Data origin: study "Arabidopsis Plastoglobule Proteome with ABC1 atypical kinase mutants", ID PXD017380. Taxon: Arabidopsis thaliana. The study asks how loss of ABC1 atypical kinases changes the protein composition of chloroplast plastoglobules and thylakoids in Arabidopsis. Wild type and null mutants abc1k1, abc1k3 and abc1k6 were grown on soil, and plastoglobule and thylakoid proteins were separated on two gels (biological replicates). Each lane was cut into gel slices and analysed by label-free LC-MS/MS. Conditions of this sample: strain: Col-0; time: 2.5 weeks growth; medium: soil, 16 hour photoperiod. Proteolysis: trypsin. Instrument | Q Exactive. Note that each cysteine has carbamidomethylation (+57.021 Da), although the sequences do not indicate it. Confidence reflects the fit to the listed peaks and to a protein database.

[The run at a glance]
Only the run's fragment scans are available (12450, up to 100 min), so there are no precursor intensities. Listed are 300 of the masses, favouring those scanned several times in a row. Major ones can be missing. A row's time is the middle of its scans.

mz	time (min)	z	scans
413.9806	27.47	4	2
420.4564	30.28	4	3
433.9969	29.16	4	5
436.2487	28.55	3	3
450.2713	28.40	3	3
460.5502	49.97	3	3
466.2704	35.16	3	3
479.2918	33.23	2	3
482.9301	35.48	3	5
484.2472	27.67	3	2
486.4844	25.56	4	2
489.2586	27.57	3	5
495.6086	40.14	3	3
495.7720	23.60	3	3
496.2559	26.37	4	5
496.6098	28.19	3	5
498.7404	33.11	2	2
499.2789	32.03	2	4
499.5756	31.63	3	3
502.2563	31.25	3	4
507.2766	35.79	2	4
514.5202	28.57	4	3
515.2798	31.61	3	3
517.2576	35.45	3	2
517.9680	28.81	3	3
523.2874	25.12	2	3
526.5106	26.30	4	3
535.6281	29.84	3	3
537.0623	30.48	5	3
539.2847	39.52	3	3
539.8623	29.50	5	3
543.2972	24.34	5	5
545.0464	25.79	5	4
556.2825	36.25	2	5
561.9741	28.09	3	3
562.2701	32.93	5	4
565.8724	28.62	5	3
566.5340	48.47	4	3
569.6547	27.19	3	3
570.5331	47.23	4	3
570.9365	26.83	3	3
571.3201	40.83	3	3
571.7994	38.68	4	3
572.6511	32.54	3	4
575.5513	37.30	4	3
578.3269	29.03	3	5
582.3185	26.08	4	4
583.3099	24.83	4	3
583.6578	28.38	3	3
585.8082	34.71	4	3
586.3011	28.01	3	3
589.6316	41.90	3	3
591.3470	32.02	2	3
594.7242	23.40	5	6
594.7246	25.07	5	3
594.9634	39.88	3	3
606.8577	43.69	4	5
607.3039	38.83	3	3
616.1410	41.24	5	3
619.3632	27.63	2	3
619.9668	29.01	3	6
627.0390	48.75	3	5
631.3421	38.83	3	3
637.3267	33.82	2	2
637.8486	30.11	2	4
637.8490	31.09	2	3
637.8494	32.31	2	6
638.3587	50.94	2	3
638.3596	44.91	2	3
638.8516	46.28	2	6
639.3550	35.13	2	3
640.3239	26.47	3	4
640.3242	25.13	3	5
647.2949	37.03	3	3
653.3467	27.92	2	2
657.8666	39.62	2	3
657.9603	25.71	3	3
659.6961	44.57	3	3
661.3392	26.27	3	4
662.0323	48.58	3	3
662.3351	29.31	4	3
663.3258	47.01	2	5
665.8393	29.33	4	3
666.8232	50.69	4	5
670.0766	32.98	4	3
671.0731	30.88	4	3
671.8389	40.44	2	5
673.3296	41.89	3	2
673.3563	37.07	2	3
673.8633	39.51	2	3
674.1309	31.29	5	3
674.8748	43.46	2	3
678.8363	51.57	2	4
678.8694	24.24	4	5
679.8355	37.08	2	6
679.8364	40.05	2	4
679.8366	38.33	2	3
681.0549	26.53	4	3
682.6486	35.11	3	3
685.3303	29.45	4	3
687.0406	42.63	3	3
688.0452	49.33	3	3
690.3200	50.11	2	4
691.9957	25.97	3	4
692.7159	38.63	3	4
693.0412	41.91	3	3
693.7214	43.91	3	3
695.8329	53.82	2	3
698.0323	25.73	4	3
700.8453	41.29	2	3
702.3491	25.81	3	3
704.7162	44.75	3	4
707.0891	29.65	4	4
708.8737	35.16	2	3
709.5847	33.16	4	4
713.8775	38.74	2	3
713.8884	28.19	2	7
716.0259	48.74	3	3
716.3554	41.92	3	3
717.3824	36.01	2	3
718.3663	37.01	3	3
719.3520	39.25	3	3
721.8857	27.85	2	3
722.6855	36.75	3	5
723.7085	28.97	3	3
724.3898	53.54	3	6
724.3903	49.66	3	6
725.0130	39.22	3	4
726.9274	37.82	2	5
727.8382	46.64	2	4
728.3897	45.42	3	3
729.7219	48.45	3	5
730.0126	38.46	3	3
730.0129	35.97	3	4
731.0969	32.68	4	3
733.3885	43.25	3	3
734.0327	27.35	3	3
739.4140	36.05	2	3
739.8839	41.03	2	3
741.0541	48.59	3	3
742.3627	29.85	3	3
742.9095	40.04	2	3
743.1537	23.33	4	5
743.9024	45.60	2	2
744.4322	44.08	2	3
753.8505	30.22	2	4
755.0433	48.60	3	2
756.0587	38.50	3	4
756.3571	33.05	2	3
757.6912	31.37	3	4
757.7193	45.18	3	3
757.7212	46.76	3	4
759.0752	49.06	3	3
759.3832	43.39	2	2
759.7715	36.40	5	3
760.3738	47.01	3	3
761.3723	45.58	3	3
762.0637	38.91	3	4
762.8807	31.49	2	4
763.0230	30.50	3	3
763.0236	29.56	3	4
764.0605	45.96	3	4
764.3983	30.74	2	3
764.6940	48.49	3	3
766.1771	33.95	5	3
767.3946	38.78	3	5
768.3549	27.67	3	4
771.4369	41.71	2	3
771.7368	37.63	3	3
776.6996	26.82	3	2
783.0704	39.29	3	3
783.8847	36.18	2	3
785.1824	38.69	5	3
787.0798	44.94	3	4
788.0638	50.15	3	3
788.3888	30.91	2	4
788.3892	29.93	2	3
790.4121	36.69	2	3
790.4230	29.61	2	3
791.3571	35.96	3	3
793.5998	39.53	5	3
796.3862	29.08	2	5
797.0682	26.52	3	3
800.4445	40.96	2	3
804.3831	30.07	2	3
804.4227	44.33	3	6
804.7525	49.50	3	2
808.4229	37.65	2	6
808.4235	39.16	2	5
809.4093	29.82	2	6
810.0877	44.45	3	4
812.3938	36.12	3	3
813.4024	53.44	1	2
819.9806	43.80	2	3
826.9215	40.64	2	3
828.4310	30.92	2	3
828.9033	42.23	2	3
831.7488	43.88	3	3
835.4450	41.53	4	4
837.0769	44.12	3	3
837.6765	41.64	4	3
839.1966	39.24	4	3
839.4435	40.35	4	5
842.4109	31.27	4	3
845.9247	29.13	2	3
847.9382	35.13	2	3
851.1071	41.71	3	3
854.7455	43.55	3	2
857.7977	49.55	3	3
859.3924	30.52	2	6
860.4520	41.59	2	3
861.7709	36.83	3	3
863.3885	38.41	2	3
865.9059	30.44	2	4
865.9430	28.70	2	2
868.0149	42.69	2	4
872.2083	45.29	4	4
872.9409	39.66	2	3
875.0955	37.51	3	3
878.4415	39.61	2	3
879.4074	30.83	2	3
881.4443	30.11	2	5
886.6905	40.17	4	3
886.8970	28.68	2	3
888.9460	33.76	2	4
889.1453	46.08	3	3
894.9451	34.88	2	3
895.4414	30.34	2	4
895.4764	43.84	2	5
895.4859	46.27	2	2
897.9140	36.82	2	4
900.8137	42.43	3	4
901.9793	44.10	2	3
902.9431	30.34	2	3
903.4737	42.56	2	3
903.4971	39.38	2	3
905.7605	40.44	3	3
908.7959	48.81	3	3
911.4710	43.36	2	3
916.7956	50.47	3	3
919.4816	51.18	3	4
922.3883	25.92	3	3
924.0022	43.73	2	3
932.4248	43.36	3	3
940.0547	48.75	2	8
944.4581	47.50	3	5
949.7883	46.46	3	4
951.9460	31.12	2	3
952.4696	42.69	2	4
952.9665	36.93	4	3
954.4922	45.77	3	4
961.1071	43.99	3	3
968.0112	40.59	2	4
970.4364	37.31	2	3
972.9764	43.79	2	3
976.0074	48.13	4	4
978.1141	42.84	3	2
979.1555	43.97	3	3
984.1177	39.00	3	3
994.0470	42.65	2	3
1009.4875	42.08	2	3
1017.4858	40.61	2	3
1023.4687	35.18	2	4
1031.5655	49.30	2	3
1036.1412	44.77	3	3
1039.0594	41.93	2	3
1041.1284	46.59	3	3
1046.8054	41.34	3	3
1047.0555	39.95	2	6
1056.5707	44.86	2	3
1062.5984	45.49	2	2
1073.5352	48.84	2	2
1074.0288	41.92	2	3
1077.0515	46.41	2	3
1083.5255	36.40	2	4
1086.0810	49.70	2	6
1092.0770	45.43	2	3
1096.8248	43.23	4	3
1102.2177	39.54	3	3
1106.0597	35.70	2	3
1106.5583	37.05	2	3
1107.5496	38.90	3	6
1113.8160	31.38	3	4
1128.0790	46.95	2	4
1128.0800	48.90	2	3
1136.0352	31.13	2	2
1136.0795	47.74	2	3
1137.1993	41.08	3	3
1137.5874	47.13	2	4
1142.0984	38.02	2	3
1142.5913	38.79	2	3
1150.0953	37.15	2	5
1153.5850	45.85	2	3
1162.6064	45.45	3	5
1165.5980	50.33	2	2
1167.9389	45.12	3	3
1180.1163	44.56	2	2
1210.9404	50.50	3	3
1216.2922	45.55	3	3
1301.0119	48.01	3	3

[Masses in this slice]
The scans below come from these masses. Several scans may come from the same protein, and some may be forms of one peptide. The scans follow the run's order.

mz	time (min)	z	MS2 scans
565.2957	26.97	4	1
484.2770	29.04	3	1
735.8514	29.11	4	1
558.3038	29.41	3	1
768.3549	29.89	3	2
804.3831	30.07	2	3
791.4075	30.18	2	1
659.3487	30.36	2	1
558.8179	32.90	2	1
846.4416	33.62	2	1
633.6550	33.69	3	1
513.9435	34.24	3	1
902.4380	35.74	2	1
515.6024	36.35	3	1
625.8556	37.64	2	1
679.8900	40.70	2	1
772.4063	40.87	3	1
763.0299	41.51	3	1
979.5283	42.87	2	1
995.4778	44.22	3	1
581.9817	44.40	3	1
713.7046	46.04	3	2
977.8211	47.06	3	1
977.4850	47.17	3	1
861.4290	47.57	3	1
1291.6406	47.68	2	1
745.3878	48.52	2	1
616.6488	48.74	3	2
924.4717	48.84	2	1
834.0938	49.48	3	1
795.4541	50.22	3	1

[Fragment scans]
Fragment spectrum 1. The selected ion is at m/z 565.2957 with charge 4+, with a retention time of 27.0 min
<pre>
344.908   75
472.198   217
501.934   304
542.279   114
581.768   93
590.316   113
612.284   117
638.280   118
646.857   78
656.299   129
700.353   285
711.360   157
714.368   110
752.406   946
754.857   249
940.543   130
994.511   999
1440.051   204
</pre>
Putative peptide: PSSAEPSVPNIGKPSVVNHEGR [0.90]
Annotated peaks: 472.198 b5; 501.934 y14^3; 590.316 y11^2; 612.284 y5; 638.280 b7-H2O; 646.857 y12^2; 656.299 b7; 711.360 y6; 752.406 y14^2; 994.511 y9

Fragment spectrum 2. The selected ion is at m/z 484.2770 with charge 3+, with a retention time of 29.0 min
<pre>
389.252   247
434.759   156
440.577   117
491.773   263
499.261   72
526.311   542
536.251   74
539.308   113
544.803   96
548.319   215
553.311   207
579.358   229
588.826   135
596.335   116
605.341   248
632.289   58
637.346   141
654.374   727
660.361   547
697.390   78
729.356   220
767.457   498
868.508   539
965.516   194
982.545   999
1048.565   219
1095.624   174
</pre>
Putative peptide: IQNLNTLQHTLR [0.99]
Annotated peaks: 389.252 y3; 434.759 y7^2; 491.773 y8^2; 526.311 y4; 539.308 y9-H2O^2; 548.319 y9^2; 596.335 y10-H2O^2; 605.341 y10^2; 637.346 y5-NH3; 654.374 y5; 660.361 y11-H2O^2; 767.457 y6; 868.508 y7; 965.516 y8-NH3; 982.545 y8; 1095.624 y9

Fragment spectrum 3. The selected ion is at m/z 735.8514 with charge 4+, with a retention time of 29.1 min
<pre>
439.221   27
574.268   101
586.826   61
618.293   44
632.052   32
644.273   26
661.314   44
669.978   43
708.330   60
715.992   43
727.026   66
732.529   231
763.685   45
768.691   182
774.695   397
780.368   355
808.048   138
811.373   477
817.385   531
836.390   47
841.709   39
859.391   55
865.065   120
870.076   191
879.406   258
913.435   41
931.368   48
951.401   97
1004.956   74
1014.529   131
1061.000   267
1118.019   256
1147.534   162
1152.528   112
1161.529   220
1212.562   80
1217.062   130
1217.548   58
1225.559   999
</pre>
Putative peptide: no reliable match

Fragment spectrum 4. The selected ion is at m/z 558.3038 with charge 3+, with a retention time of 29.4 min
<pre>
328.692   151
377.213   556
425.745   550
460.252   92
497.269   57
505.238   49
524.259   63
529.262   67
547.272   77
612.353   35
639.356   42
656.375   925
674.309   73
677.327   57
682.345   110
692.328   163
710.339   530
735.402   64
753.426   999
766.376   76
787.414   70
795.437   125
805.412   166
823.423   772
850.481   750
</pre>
Putative peptide: KTTESYLPPPVEGVR [0.90]
Annotated peaks: 328.692 y6^2; 377.213 y7^2; 425.745 y8^2; 460.252 y4; 529.262 b5-H2O; 547.272 b5; 639.356 y6-NH3; 656.375 y6; 682.345 a6; 692.328 b6-H2O; 710.339 b6; 753.426 y7; 805.412 b7-H2O; 823.423 b7; 850.481 y8

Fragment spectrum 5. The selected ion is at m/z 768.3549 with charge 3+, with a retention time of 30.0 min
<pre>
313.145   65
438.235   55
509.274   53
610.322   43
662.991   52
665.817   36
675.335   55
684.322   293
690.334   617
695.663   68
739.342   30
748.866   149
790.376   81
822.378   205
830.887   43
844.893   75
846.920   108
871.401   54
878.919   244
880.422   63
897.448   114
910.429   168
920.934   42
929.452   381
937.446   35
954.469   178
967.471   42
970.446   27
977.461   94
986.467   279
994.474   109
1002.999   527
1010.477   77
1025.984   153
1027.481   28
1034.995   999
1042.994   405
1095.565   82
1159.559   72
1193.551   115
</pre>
Putative peptide: AMPN[Deamidated]IMM[Oxidation]FRPADGNETAGAYK with an M+1 precursor [0.60] / AMPNIMM[Oxidation]FRPADGNETAGAYK with an M+2 precursor [0.25]
The 1 Da shift has two readings: isotope or deamidation.
Annotated peaks, assuming the first: 438.235 y4; 509.274 y5; 610.322 y6; 675.335 y13^2; 748.866 y14^2; 790.376 y15-CH4SO^2; 822.378 y15^2; 910.429 y9; 1193.551 y12

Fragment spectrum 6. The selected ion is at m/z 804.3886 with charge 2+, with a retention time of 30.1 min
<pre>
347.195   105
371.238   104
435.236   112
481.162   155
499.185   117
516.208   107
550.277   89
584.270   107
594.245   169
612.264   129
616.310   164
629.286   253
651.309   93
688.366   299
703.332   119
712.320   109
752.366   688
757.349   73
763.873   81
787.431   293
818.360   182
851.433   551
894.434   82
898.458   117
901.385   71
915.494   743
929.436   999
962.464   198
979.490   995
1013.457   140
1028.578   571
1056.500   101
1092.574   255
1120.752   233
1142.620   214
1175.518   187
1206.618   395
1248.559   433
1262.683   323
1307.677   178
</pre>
Putative peptide: NGETNIQVTTDLM[Oxidation]R [0.99]
Annotated peaks: 435.236 y3; 499.185 b5-NH3; 516.208 b5; 612.264 b6-NH3; 629.286 b6; 651.309 y5; 688.366 y6-CH4SO; 752.366 y6; 757.349 b7; 787.431 y7-CH4SO; 851.433 y7; 915.494 y8-CH4SO; 962.464 y8-NH3; 979.490 y8; 1028.578 y9-CH4SO; 1092.574 y9; 1142.620 y10-CH4SO; 1206.618 y10; 1307.677 y11

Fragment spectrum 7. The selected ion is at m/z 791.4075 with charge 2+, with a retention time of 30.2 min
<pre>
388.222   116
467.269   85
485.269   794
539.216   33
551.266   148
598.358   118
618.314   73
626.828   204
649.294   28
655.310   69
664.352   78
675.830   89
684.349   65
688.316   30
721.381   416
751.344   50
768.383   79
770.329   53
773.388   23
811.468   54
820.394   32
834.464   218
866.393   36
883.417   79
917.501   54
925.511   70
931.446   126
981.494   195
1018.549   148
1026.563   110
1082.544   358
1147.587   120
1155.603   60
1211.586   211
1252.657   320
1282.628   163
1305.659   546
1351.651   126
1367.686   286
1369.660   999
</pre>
Putative peptide: IVSAETM[Oxidation]IGLSESTK [0.99]
Annotated peaks: 551.266 y5; 664.352 y6; 721.381 y7; 834.464 y8; 917.501 y9-CH4SO; 981.494 y9; 1018.549 y10-CH4SO; 1082.544 y10; 1147.587 y11-CH4SO; 1211.586 y11; 1282.628 y12; 1305.659 y13-CH4SO; 1351.651 y13-H2O; 1369.660 y13
Probable second peptide in the scan: IVDPETNNVLPPGSK (2+, m/z 790.42): 388.222 y4; 598.358 y6; 811.468 y8; 883.417 b8; 925.511 y9; 1026.563 y10; 1155.603 y11; 1252.657 y12; 1367.686 y13

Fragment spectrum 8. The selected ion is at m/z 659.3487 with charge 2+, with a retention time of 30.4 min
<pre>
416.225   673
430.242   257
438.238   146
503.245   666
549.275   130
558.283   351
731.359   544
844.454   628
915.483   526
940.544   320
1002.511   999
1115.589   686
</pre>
Putative peptide: TTISAIEVSPDGK [0.99]
Annotated peaks: 503.245 y5; 731.359 y7; 844.454 y8; 915.483 y9; 1002.511 y10; 1115.589 y11

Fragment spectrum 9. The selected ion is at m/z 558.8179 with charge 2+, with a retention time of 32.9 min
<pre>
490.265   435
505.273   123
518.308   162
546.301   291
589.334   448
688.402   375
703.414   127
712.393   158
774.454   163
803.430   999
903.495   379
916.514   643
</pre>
Putative peptide: SLIDVVSQQK [0.99]
Annotated peaks: 490.265 y4; 589.334 y5; 688.402 y6; 803.430 y7; 916.514 y8

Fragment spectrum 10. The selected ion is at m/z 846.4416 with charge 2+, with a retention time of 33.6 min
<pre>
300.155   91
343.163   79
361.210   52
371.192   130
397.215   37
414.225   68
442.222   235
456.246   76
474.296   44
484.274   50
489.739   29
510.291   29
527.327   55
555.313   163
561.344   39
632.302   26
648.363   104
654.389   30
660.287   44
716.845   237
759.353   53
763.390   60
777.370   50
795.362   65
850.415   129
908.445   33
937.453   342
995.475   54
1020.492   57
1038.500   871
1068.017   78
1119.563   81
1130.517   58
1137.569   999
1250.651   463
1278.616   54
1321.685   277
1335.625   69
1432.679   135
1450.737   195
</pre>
Putative peptide: AAVEAIVTSSDSSLVDK [0.99]
Annotated peaks: 300.155 AVE internal; 361.210 y3; 371.192 b4; 442.222 b5; 474.296 y4; 555.313 b6; 648.363 y6; 654.389 b7; 763.390 y7; 850.415 y8; 937.453 y9; 1020.492 y10-H2O; 1038.500 y10; 1119.563 y11-H2O; 1137.569 y11; 1250.651 y12; 1321.685 y13; 1450.737 y14

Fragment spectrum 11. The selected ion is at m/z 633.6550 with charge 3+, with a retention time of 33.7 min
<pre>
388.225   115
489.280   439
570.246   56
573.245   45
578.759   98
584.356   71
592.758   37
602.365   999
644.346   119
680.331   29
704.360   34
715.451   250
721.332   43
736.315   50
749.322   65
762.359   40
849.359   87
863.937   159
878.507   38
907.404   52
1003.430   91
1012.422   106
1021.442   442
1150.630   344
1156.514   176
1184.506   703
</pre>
Putative peptide: ATFEYHGTNYILTVNR [0.99]
Annotated peaks: 489.280 y4; 584.356 y5-H2O; 592.758 b10^2; 602.365 y5; 644.346 y11^2; 715.451 y6; 721.332 a6; 749.322 b6; 863.937 y14^2; 878.507 y7; 907.404 b8; 1003.430 b9-H2O; 1021.442 b9; 1150.630 y10; 1156.514 a10; 1184.506 b10

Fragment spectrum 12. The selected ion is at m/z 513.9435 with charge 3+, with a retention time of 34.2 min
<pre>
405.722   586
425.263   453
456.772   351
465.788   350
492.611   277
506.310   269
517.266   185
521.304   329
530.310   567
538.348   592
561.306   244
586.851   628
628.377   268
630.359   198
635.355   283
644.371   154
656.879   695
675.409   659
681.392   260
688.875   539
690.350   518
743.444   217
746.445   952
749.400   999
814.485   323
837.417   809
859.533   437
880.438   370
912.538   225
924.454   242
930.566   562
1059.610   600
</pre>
Putative peptide: YGM[Oxidation]IEAIAHLIHR [0.99]
Annotated peaks: 425.263 y3; 465.788 y8^2; 492.611 precursor-CH4SO^3; 521.304 y9-H2O^2; 530.310 y9^2; 538.348 y4; 586.851 y10^2; 656.879 y12-CH4SO^2; 675.409 y5; 688.875 y12^2; 746.445 y6; 859.533 y7; 930.566 y8; 1059.610 y9

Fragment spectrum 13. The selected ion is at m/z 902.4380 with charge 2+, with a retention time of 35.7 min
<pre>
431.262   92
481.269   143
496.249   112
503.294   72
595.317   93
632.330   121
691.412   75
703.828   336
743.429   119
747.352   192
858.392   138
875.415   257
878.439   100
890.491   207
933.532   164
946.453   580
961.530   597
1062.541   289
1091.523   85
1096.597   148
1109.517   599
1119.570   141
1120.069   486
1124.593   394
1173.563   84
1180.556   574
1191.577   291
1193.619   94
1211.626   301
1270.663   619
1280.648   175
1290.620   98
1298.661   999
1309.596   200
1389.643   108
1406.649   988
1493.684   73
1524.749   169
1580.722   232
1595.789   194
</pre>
Putative peptide: none found

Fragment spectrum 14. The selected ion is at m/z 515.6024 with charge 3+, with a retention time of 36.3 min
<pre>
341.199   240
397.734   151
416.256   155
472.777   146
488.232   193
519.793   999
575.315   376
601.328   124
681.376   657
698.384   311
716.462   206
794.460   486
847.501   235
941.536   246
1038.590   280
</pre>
Putative peptide: ETFEPFLHQLGAR [0.90]
Annotated peaks: 341.199 y6^2; 397.734 y7^2; 416.256 y4; 519.793 y9^2; 575.315 y10-H2O^2; 681.376 y6; 794.460 y7; 941.536 y8; 1038.590 y9

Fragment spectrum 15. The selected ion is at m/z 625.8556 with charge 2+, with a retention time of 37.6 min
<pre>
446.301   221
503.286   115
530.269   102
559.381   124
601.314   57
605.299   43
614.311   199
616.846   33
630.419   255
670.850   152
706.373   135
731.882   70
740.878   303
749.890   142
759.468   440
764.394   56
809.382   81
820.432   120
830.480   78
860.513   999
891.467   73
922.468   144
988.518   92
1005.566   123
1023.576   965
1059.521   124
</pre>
Putative peptide: AGVYTEALSVLK [0.99]
Annotated peaks: 446.301 y4; 503.286 y9-H2O^2; 559.381 y5; 616.846 precursor-H2O^2; 630.419 y6; 759.468 y7; 860.513 y8; 1005.566 y9-H2O; 1023.576 y9

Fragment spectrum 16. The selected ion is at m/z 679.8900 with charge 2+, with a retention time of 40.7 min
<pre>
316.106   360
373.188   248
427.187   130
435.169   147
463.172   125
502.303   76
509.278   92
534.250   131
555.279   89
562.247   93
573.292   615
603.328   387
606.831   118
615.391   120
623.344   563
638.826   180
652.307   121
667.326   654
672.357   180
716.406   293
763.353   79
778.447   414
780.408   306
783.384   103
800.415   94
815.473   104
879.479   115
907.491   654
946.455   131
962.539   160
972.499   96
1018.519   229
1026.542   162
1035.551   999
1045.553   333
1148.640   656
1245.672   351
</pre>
Putative peptide: IPLQEYLLDVR [0.99]
Annotated peaks: 502.303 y4; 509.278 y8-H2O^2; 615.391 y5; 623.344 y10^2; 778.447 y6; 907.491 y7; 1018.519 y8-NH3; 1035.551 y8; 1148.640 y9; 1245.672 y10

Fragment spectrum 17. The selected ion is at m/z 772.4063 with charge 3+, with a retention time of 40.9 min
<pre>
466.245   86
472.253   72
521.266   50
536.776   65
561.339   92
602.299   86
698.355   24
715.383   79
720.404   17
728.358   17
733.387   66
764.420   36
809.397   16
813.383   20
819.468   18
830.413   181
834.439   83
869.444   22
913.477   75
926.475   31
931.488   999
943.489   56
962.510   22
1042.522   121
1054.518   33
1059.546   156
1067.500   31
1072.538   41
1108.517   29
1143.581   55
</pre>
Putative peptide: VM[Oxidation]QNLIDLEALQPTGDLSSVR [0.99]
Annotated peaks: 466.245 y9^2; 561.339 y5; 602.299 b5; 698.355 b6-NH3; 715.383 b6; 733.387 y7; 813.383 b7-NH3; 830.413 b7; 834.439 y8; 913.477 y9-H2O; 926.475 b8-NH3; 931.488 y9; 943.489 b8; 962.510 y18-NH3^2; 1042.522 y10-NH3; 1059.546 y10; 1072.538 b9; 1143.581 b10

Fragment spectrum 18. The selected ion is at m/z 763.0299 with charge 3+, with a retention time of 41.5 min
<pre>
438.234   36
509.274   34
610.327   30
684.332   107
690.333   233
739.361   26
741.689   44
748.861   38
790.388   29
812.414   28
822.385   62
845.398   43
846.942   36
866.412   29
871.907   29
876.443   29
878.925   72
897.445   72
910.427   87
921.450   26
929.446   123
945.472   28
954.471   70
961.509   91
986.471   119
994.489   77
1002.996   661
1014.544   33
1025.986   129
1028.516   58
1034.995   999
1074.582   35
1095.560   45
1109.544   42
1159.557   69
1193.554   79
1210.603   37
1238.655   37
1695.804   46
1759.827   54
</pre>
Putative peptide: AMPNIMMFRPADGNETAGAYK with an M+2 precursor [0.90]
Annotated peaks: 438.234 y4; 509.274 y5; 610.327 y6; 739.361 y7; 748.861 y14^2; 910.427 y9; 1193.554 y12

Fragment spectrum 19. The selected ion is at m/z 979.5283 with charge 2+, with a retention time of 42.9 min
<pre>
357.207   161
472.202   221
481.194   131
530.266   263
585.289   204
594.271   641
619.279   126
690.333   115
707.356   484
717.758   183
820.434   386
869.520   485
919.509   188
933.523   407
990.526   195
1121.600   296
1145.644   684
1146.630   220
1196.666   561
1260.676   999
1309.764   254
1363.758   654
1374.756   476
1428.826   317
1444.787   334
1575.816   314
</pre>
Putative peptide: IDGVEALNNVLLIGM[Oxidation]TNR [0.90]
Annotated peaks: 530.266 y5-CH4SO; 585.289 b6; 594.271 y5; 690.333 y6-NH3; 707.356 y6; 820.434 y7; 869.520 y8-CH4SO; 933.523 y8; 1121.600 b11-NH3; 1146.630 y10; 1260.676 y11; 1309.764 y12-CH4SO; 1444.787 y13

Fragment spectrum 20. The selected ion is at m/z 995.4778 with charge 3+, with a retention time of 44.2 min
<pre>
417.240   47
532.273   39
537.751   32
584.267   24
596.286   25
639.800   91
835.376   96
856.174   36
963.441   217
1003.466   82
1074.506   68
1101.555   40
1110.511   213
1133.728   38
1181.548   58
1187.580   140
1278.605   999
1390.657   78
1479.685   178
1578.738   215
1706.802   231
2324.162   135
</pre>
Putative peptide: ITM[Oxidation]EDFLHAIYEVQPAFGASTDDLER [0.90]
Annotated peaks: 417.240 y3; 532.273 y4; 537.751 b9^2; 639.800 y12^2; 835.376 y7; 963.441 y9; 1003.466 b8; 1074.506 b9; 1110.511 y10; 1181.548 y11; 1187.580 b10; 1278.605 y12; 1479.685 b12; 1578.738 b13; 1706.802 b14

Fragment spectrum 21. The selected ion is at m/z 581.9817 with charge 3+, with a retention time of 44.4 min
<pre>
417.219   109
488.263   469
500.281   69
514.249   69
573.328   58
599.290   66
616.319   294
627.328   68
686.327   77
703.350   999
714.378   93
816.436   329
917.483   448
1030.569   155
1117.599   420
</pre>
Putative peptide: DVGELLSLTLSQAQNR [0.99]
Annotated peaks: 417.219 y3; 488.263 y4; 514.249 b5; 599.290 y5-NH3; 616.319 y5; 686.327 y6-NH3; 703.350 y6; 816.436 y7; 917.483 y8; 1030.569 y9; 1117.599 y10

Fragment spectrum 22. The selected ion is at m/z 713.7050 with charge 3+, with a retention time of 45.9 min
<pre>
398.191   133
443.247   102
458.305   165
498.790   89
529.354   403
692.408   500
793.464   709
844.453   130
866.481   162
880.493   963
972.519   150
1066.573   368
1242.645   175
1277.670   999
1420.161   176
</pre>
Putative peptide: DLITNGFTPNWSTYAALVR [0.90]
Annotated peaks: 443.247 b4; 458.305 y4; 529.354 y5; 692.408 y6; 793.464 y7; 880.493 y8; 1066.573 y9; 1277.670 y11

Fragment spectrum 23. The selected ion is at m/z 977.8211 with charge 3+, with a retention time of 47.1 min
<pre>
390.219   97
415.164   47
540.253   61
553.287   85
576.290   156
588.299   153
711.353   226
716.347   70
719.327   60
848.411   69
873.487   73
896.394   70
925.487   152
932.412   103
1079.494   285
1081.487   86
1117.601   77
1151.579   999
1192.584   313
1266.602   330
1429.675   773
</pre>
Putative peptide: LVETGESSEFLPLVYDPETISAYWGK with an M+1 precursor [0.90]
Annotated peaks: 390.219 y3; 553.287 y4; 576.290 y10^2; 711.353 y6; 716.347 b7; 925.487 y8; 932.412 b9; 1079.494 b10; 1151.579 y10; 1192.584 b11; 1266.602 y11; 1429.675 y12

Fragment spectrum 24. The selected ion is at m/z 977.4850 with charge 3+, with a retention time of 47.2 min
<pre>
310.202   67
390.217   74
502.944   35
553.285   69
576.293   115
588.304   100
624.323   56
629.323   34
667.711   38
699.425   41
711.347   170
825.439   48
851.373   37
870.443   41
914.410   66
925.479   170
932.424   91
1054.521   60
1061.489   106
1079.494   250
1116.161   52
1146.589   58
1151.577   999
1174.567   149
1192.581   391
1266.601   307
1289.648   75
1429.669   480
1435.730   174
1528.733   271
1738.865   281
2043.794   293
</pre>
Putative peptide: LVETGESSEFLPLVYDPETISAYWGK [0.99]
Annotated peaks: 390.217 y3; 553.285 y4; 576.293 y10^2; 588.304 PLVYD internal; 624.323 y5; 629.323 b6; 711.347 y6; 914.410 b9-H2O; 925.479 y8; 932.424 b9; 1054.521 y9; 1061.489 b10-H2O; 1079.494 b10; 1151.577 y10; 1174.567 b11-H2O; 1192.581 b11; 1266.601 y11; 1289.648 b12; 1429.669 y12; 1528.733 y13; 1738.865 y15

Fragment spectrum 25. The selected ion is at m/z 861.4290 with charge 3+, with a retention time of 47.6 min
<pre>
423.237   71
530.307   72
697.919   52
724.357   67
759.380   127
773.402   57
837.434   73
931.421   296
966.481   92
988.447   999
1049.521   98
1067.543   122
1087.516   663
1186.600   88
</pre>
Putative peptide: EITPDPLTEALESVVGGDNDQLGGR [0.90]
Annotated peaks: 530.307 y5; 759.380 y7; 931.421 y9; 988.447 y10; 1049.521 b10-H2O; 1067.543 b10; 1087.516 y11; 1186.600 y12

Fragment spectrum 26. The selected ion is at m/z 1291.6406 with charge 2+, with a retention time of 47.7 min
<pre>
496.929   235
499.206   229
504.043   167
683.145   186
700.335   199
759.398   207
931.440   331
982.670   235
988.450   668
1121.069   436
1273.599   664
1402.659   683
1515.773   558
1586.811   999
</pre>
Putative peptide: EITPDPLTEALESVVGGDNDQLGGR [0.60]
Annotated peaks: 931.440 y9; 988.450 y10; 1273.599 y13; 1402.659 y14

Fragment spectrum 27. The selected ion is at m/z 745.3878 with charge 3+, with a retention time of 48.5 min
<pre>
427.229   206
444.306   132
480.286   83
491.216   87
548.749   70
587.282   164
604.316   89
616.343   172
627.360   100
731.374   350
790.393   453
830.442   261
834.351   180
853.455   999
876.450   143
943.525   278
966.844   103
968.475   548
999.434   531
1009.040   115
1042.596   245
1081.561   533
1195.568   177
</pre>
Putative peptide: AFSTLEGIGYILDPEFSFVK with an M+1 precursor [0.90]
Annotated peaks: 427.229 y7^2; 480.286 y4; 627.360 y5; 853.455 y7; 876.450 b9; 968.475 y8; 1081.561 y9

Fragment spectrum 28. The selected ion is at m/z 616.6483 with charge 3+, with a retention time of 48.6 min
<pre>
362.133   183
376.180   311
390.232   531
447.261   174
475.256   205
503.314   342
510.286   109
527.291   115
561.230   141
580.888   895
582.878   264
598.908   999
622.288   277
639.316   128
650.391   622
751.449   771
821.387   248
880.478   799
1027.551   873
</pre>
Putative peptide: FIDVM[Oxidation]QAFETFITAAK [0.99]
Annotated peaks: 376.180 b3; 390.232 y4; 447.261 a4; 475.256 b4; 503.314 y5; 622.288 b5; 650.391 y6; 751.449 y7; 821.387 b7; 880.478 y8; 1027.551 y9

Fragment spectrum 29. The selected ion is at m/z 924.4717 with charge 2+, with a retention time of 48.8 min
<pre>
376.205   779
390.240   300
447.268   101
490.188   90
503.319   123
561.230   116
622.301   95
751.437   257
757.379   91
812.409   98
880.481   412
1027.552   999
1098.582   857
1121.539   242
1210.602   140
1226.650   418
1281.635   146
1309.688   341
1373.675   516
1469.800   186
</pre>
Same neutral mass as scan 28, at another charge and at about the same time. Shared peaks include that scan's b5, y4, y5, y7, y8 and y9.
Putative peptide: FIDVM[Oxidation]QAFETFITAAK [0.99]
Annotated peaks: 390.240 y4; 503.319 y5; 622.301 b5; 751.437 y7; 880.481 y8; 1027.552 y9; 1098.582 y10; 1226.650 y11; 1309.688 y12-CH4SO; 1373.675 y12

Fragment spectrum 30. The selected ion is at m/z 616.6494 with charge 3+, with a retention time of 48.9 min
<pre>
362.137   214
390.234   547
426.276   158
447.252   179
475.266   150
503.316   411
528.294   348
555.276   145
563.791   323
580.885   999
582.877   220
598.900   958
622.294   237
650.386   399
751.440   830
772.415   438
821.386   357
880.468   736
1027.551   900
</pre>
The same neutral mass as scan 29, in a different charge state and at about the same time. Shared peaks include scan 29's b5, y4, y5, y7, y8 and y9.
Putative peptide: FIDVM[Oxidation]QAFETFITAAK [0.90]
Annotated peaks: 362.137 DVM[Oxidation] internal; 390.234 y4; 503.316 y5; 622.294 b5; 650.386 y6; 751.440 y7; 821.386 b7; 880.468 y8; 1027.551 y9

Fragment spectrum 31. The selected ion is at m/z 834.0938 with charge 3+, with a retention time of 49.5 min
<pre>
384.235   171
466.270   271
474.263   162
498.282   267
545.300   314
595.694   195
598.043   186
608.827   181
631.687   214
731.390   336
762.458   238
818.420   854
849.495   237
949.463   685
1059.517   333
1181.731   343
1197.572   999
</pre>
Putative peptide: QALAPPALSPDLETFMSWADAIR [0.90]
Annotated peaks: 466.270 PPALS internal; 474.263 y4; 545.300 y5; 731.390 y6; 762.458 b8; 818.420 y7; 849.495 b9; 949.463 y8; 1197.572 y10

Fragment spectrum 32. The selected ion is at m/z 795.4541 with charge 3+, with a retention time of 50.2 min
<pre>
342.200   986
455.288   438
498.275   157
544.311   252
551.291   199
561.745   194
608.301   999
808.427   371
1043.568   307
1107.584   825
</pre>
Putative peptide: DILLLDVAPLTLGIETVGGVM[Oxidation]TK [0.90]
Annotated peaks: 342.200 b3; 455.288 b4; 544.311 y6-CH4SO; 551.291 y5; 608.301 y6; 808.427 y8; 1107.584 y11

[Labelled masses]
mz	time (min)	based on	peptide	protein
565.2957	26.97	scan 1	PSSAEPSVPNIGKPSVVNHEGR	F13K23.5
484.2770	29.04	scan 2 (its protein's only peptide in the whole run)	IQNLNTLQHTLR	SUS1 (rests on one peptide)
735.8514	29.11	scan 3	unassigned	-
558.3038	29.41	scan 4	KTTESYLPPPVEGVR	ABC1K7
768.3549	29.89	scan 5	AMPN[Deamidated]IMM[Oxidation]FRPADGNETAGAYK with an M+1 precursor (uncertain)	TKL-2
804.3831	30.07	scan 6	NGETNIQVTTDLM[Oxidation]R	FAAH
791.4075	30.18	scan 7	IVSAETM[Oxidation]IGLSESTK	NSF
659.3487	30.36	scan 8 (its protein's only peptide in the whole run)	TTISAIEVSPDGK	CYP71 (rests on one peptide)
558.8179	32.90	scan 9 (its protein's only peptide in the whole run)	SLIDVVSQQK	CSLG3 (rests on one peptide)
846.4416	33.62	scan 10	AAVEAIVTSSDSSLVDK	TKL-2
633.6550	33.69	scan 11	ATFEYHGTNYILTVNR	NSF
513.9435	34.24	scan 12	YGM[Oxidation]IEAIAHLIHR	Protein kinase domain-containing protein (A0A384KHA5)
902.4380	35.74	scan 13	unassigned	-
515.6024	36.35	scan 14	ETFEPFLHQLGAR	ARC5
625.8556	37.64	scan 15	AGVYTEALSVLK	At2g18940
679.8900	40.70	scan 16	IPLQEYLLDVR	At2g18940
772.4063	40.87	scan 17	VM[Oxidation]QNLIDLEALQPTGDLSSVR	ABC1K7
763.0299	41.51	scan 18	AMPNIMMFRPADGNETAGAYK with an M+2 precursor	TKL-2
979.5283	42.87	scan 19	IDGVEALNNVLLIGM[Oxidation]TNR	NSF
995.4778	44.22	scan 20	ITM[Oxidation]EDFLHAIYEVQPAFGASTDDLER	NSF
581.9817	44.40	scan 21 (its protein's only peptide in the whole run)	DVGELLSLTLSQAQNR	EX1 (rests on one peptide)
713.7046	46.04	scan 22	DLITNGFTPNWSTYAALVR	P67
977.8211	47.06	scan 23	LVETGESSEFLPLVYDPETISAYWGK with an M+1 precursor	Protein kinase domain-containing protein (A0A384KHA5)
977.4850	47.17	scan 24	LVETGESSEFLPLVYDPETISAYWGK	Protein kinase domain-containing protein (A0A384KHA5)
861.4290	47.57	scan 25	EITPDPLTEALESVVGGDNDQLGGR	F13K23.5
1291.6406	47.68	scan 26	EITPDPLTEALESVVGGDNDQLGGR (uncertain)	F13K23.5, if the peptide is right
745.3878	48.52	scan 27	AFSTLEGIGYILDPEFSFVK with an M+1 precursor	ABC1K7
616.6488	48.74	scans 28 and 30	FIDVM[Oxidation]QAFETFITAAK	Protein kinase domain-containing protein (A0A384KHA5)
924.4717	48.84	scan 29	FIDVM[Oxidation]QAFETFITAAK	Protein kinase domain-containing protein (A0A384KHA5)
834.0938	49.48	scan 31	QALAPPALSPDLETFMSWADAIR	PPDK
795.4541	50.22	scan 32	DILLLDVAPLTLGIETVGGVM[Oxidation]TK	BIP1 (or a close relative)

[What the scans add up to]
- Scans 1 and 25: 2 peptides of F13K23.5 protein (F13K23.5, Q9LPW9). These scans cover residues 373-394 and 651-675 of its 775 residues. Scan 26 may belong here too.
- Scans 4, 17 and 27: 3 peptides of Protein ACTIVITY OF BC1 COMPLEX KINASE 7, chloroplastic (ABC1K7, B9DGY1). These scans cover residues 115-129, 469-489 and 538-557 of its 695 residues.
- Scans 5, 10 and 18: 2 peptides of Transketolase-2, chloroplastic (TKL-2, F4IW47). These scans cover residues 67-83 and 562-582 of its 741 residues.
- Scans 7, 11, 19 and 20: 4 peptides of Vesicle-fusing ATPase (NSF, Q9M0Y8). These scans cover residues 143-158, 355-372, 470-495 and 561-575 of its 742 residues.
- Scans 12, 23, 24, 28, 29 and 30: 3 peptides of Protein kinase domain-containing protein (At3g24190, A0A384KHA5). These scans cover residues 127-152, 450-462 and 593-608 of its 793 residues.
- Scans 15 and 16: 2 peptides of Pentatricopeptide repeat-containing protein At2g18940, chloroplastic (At2g18940, O64624). These scans cover residues 201-211 and 329-340 of its 822 residues.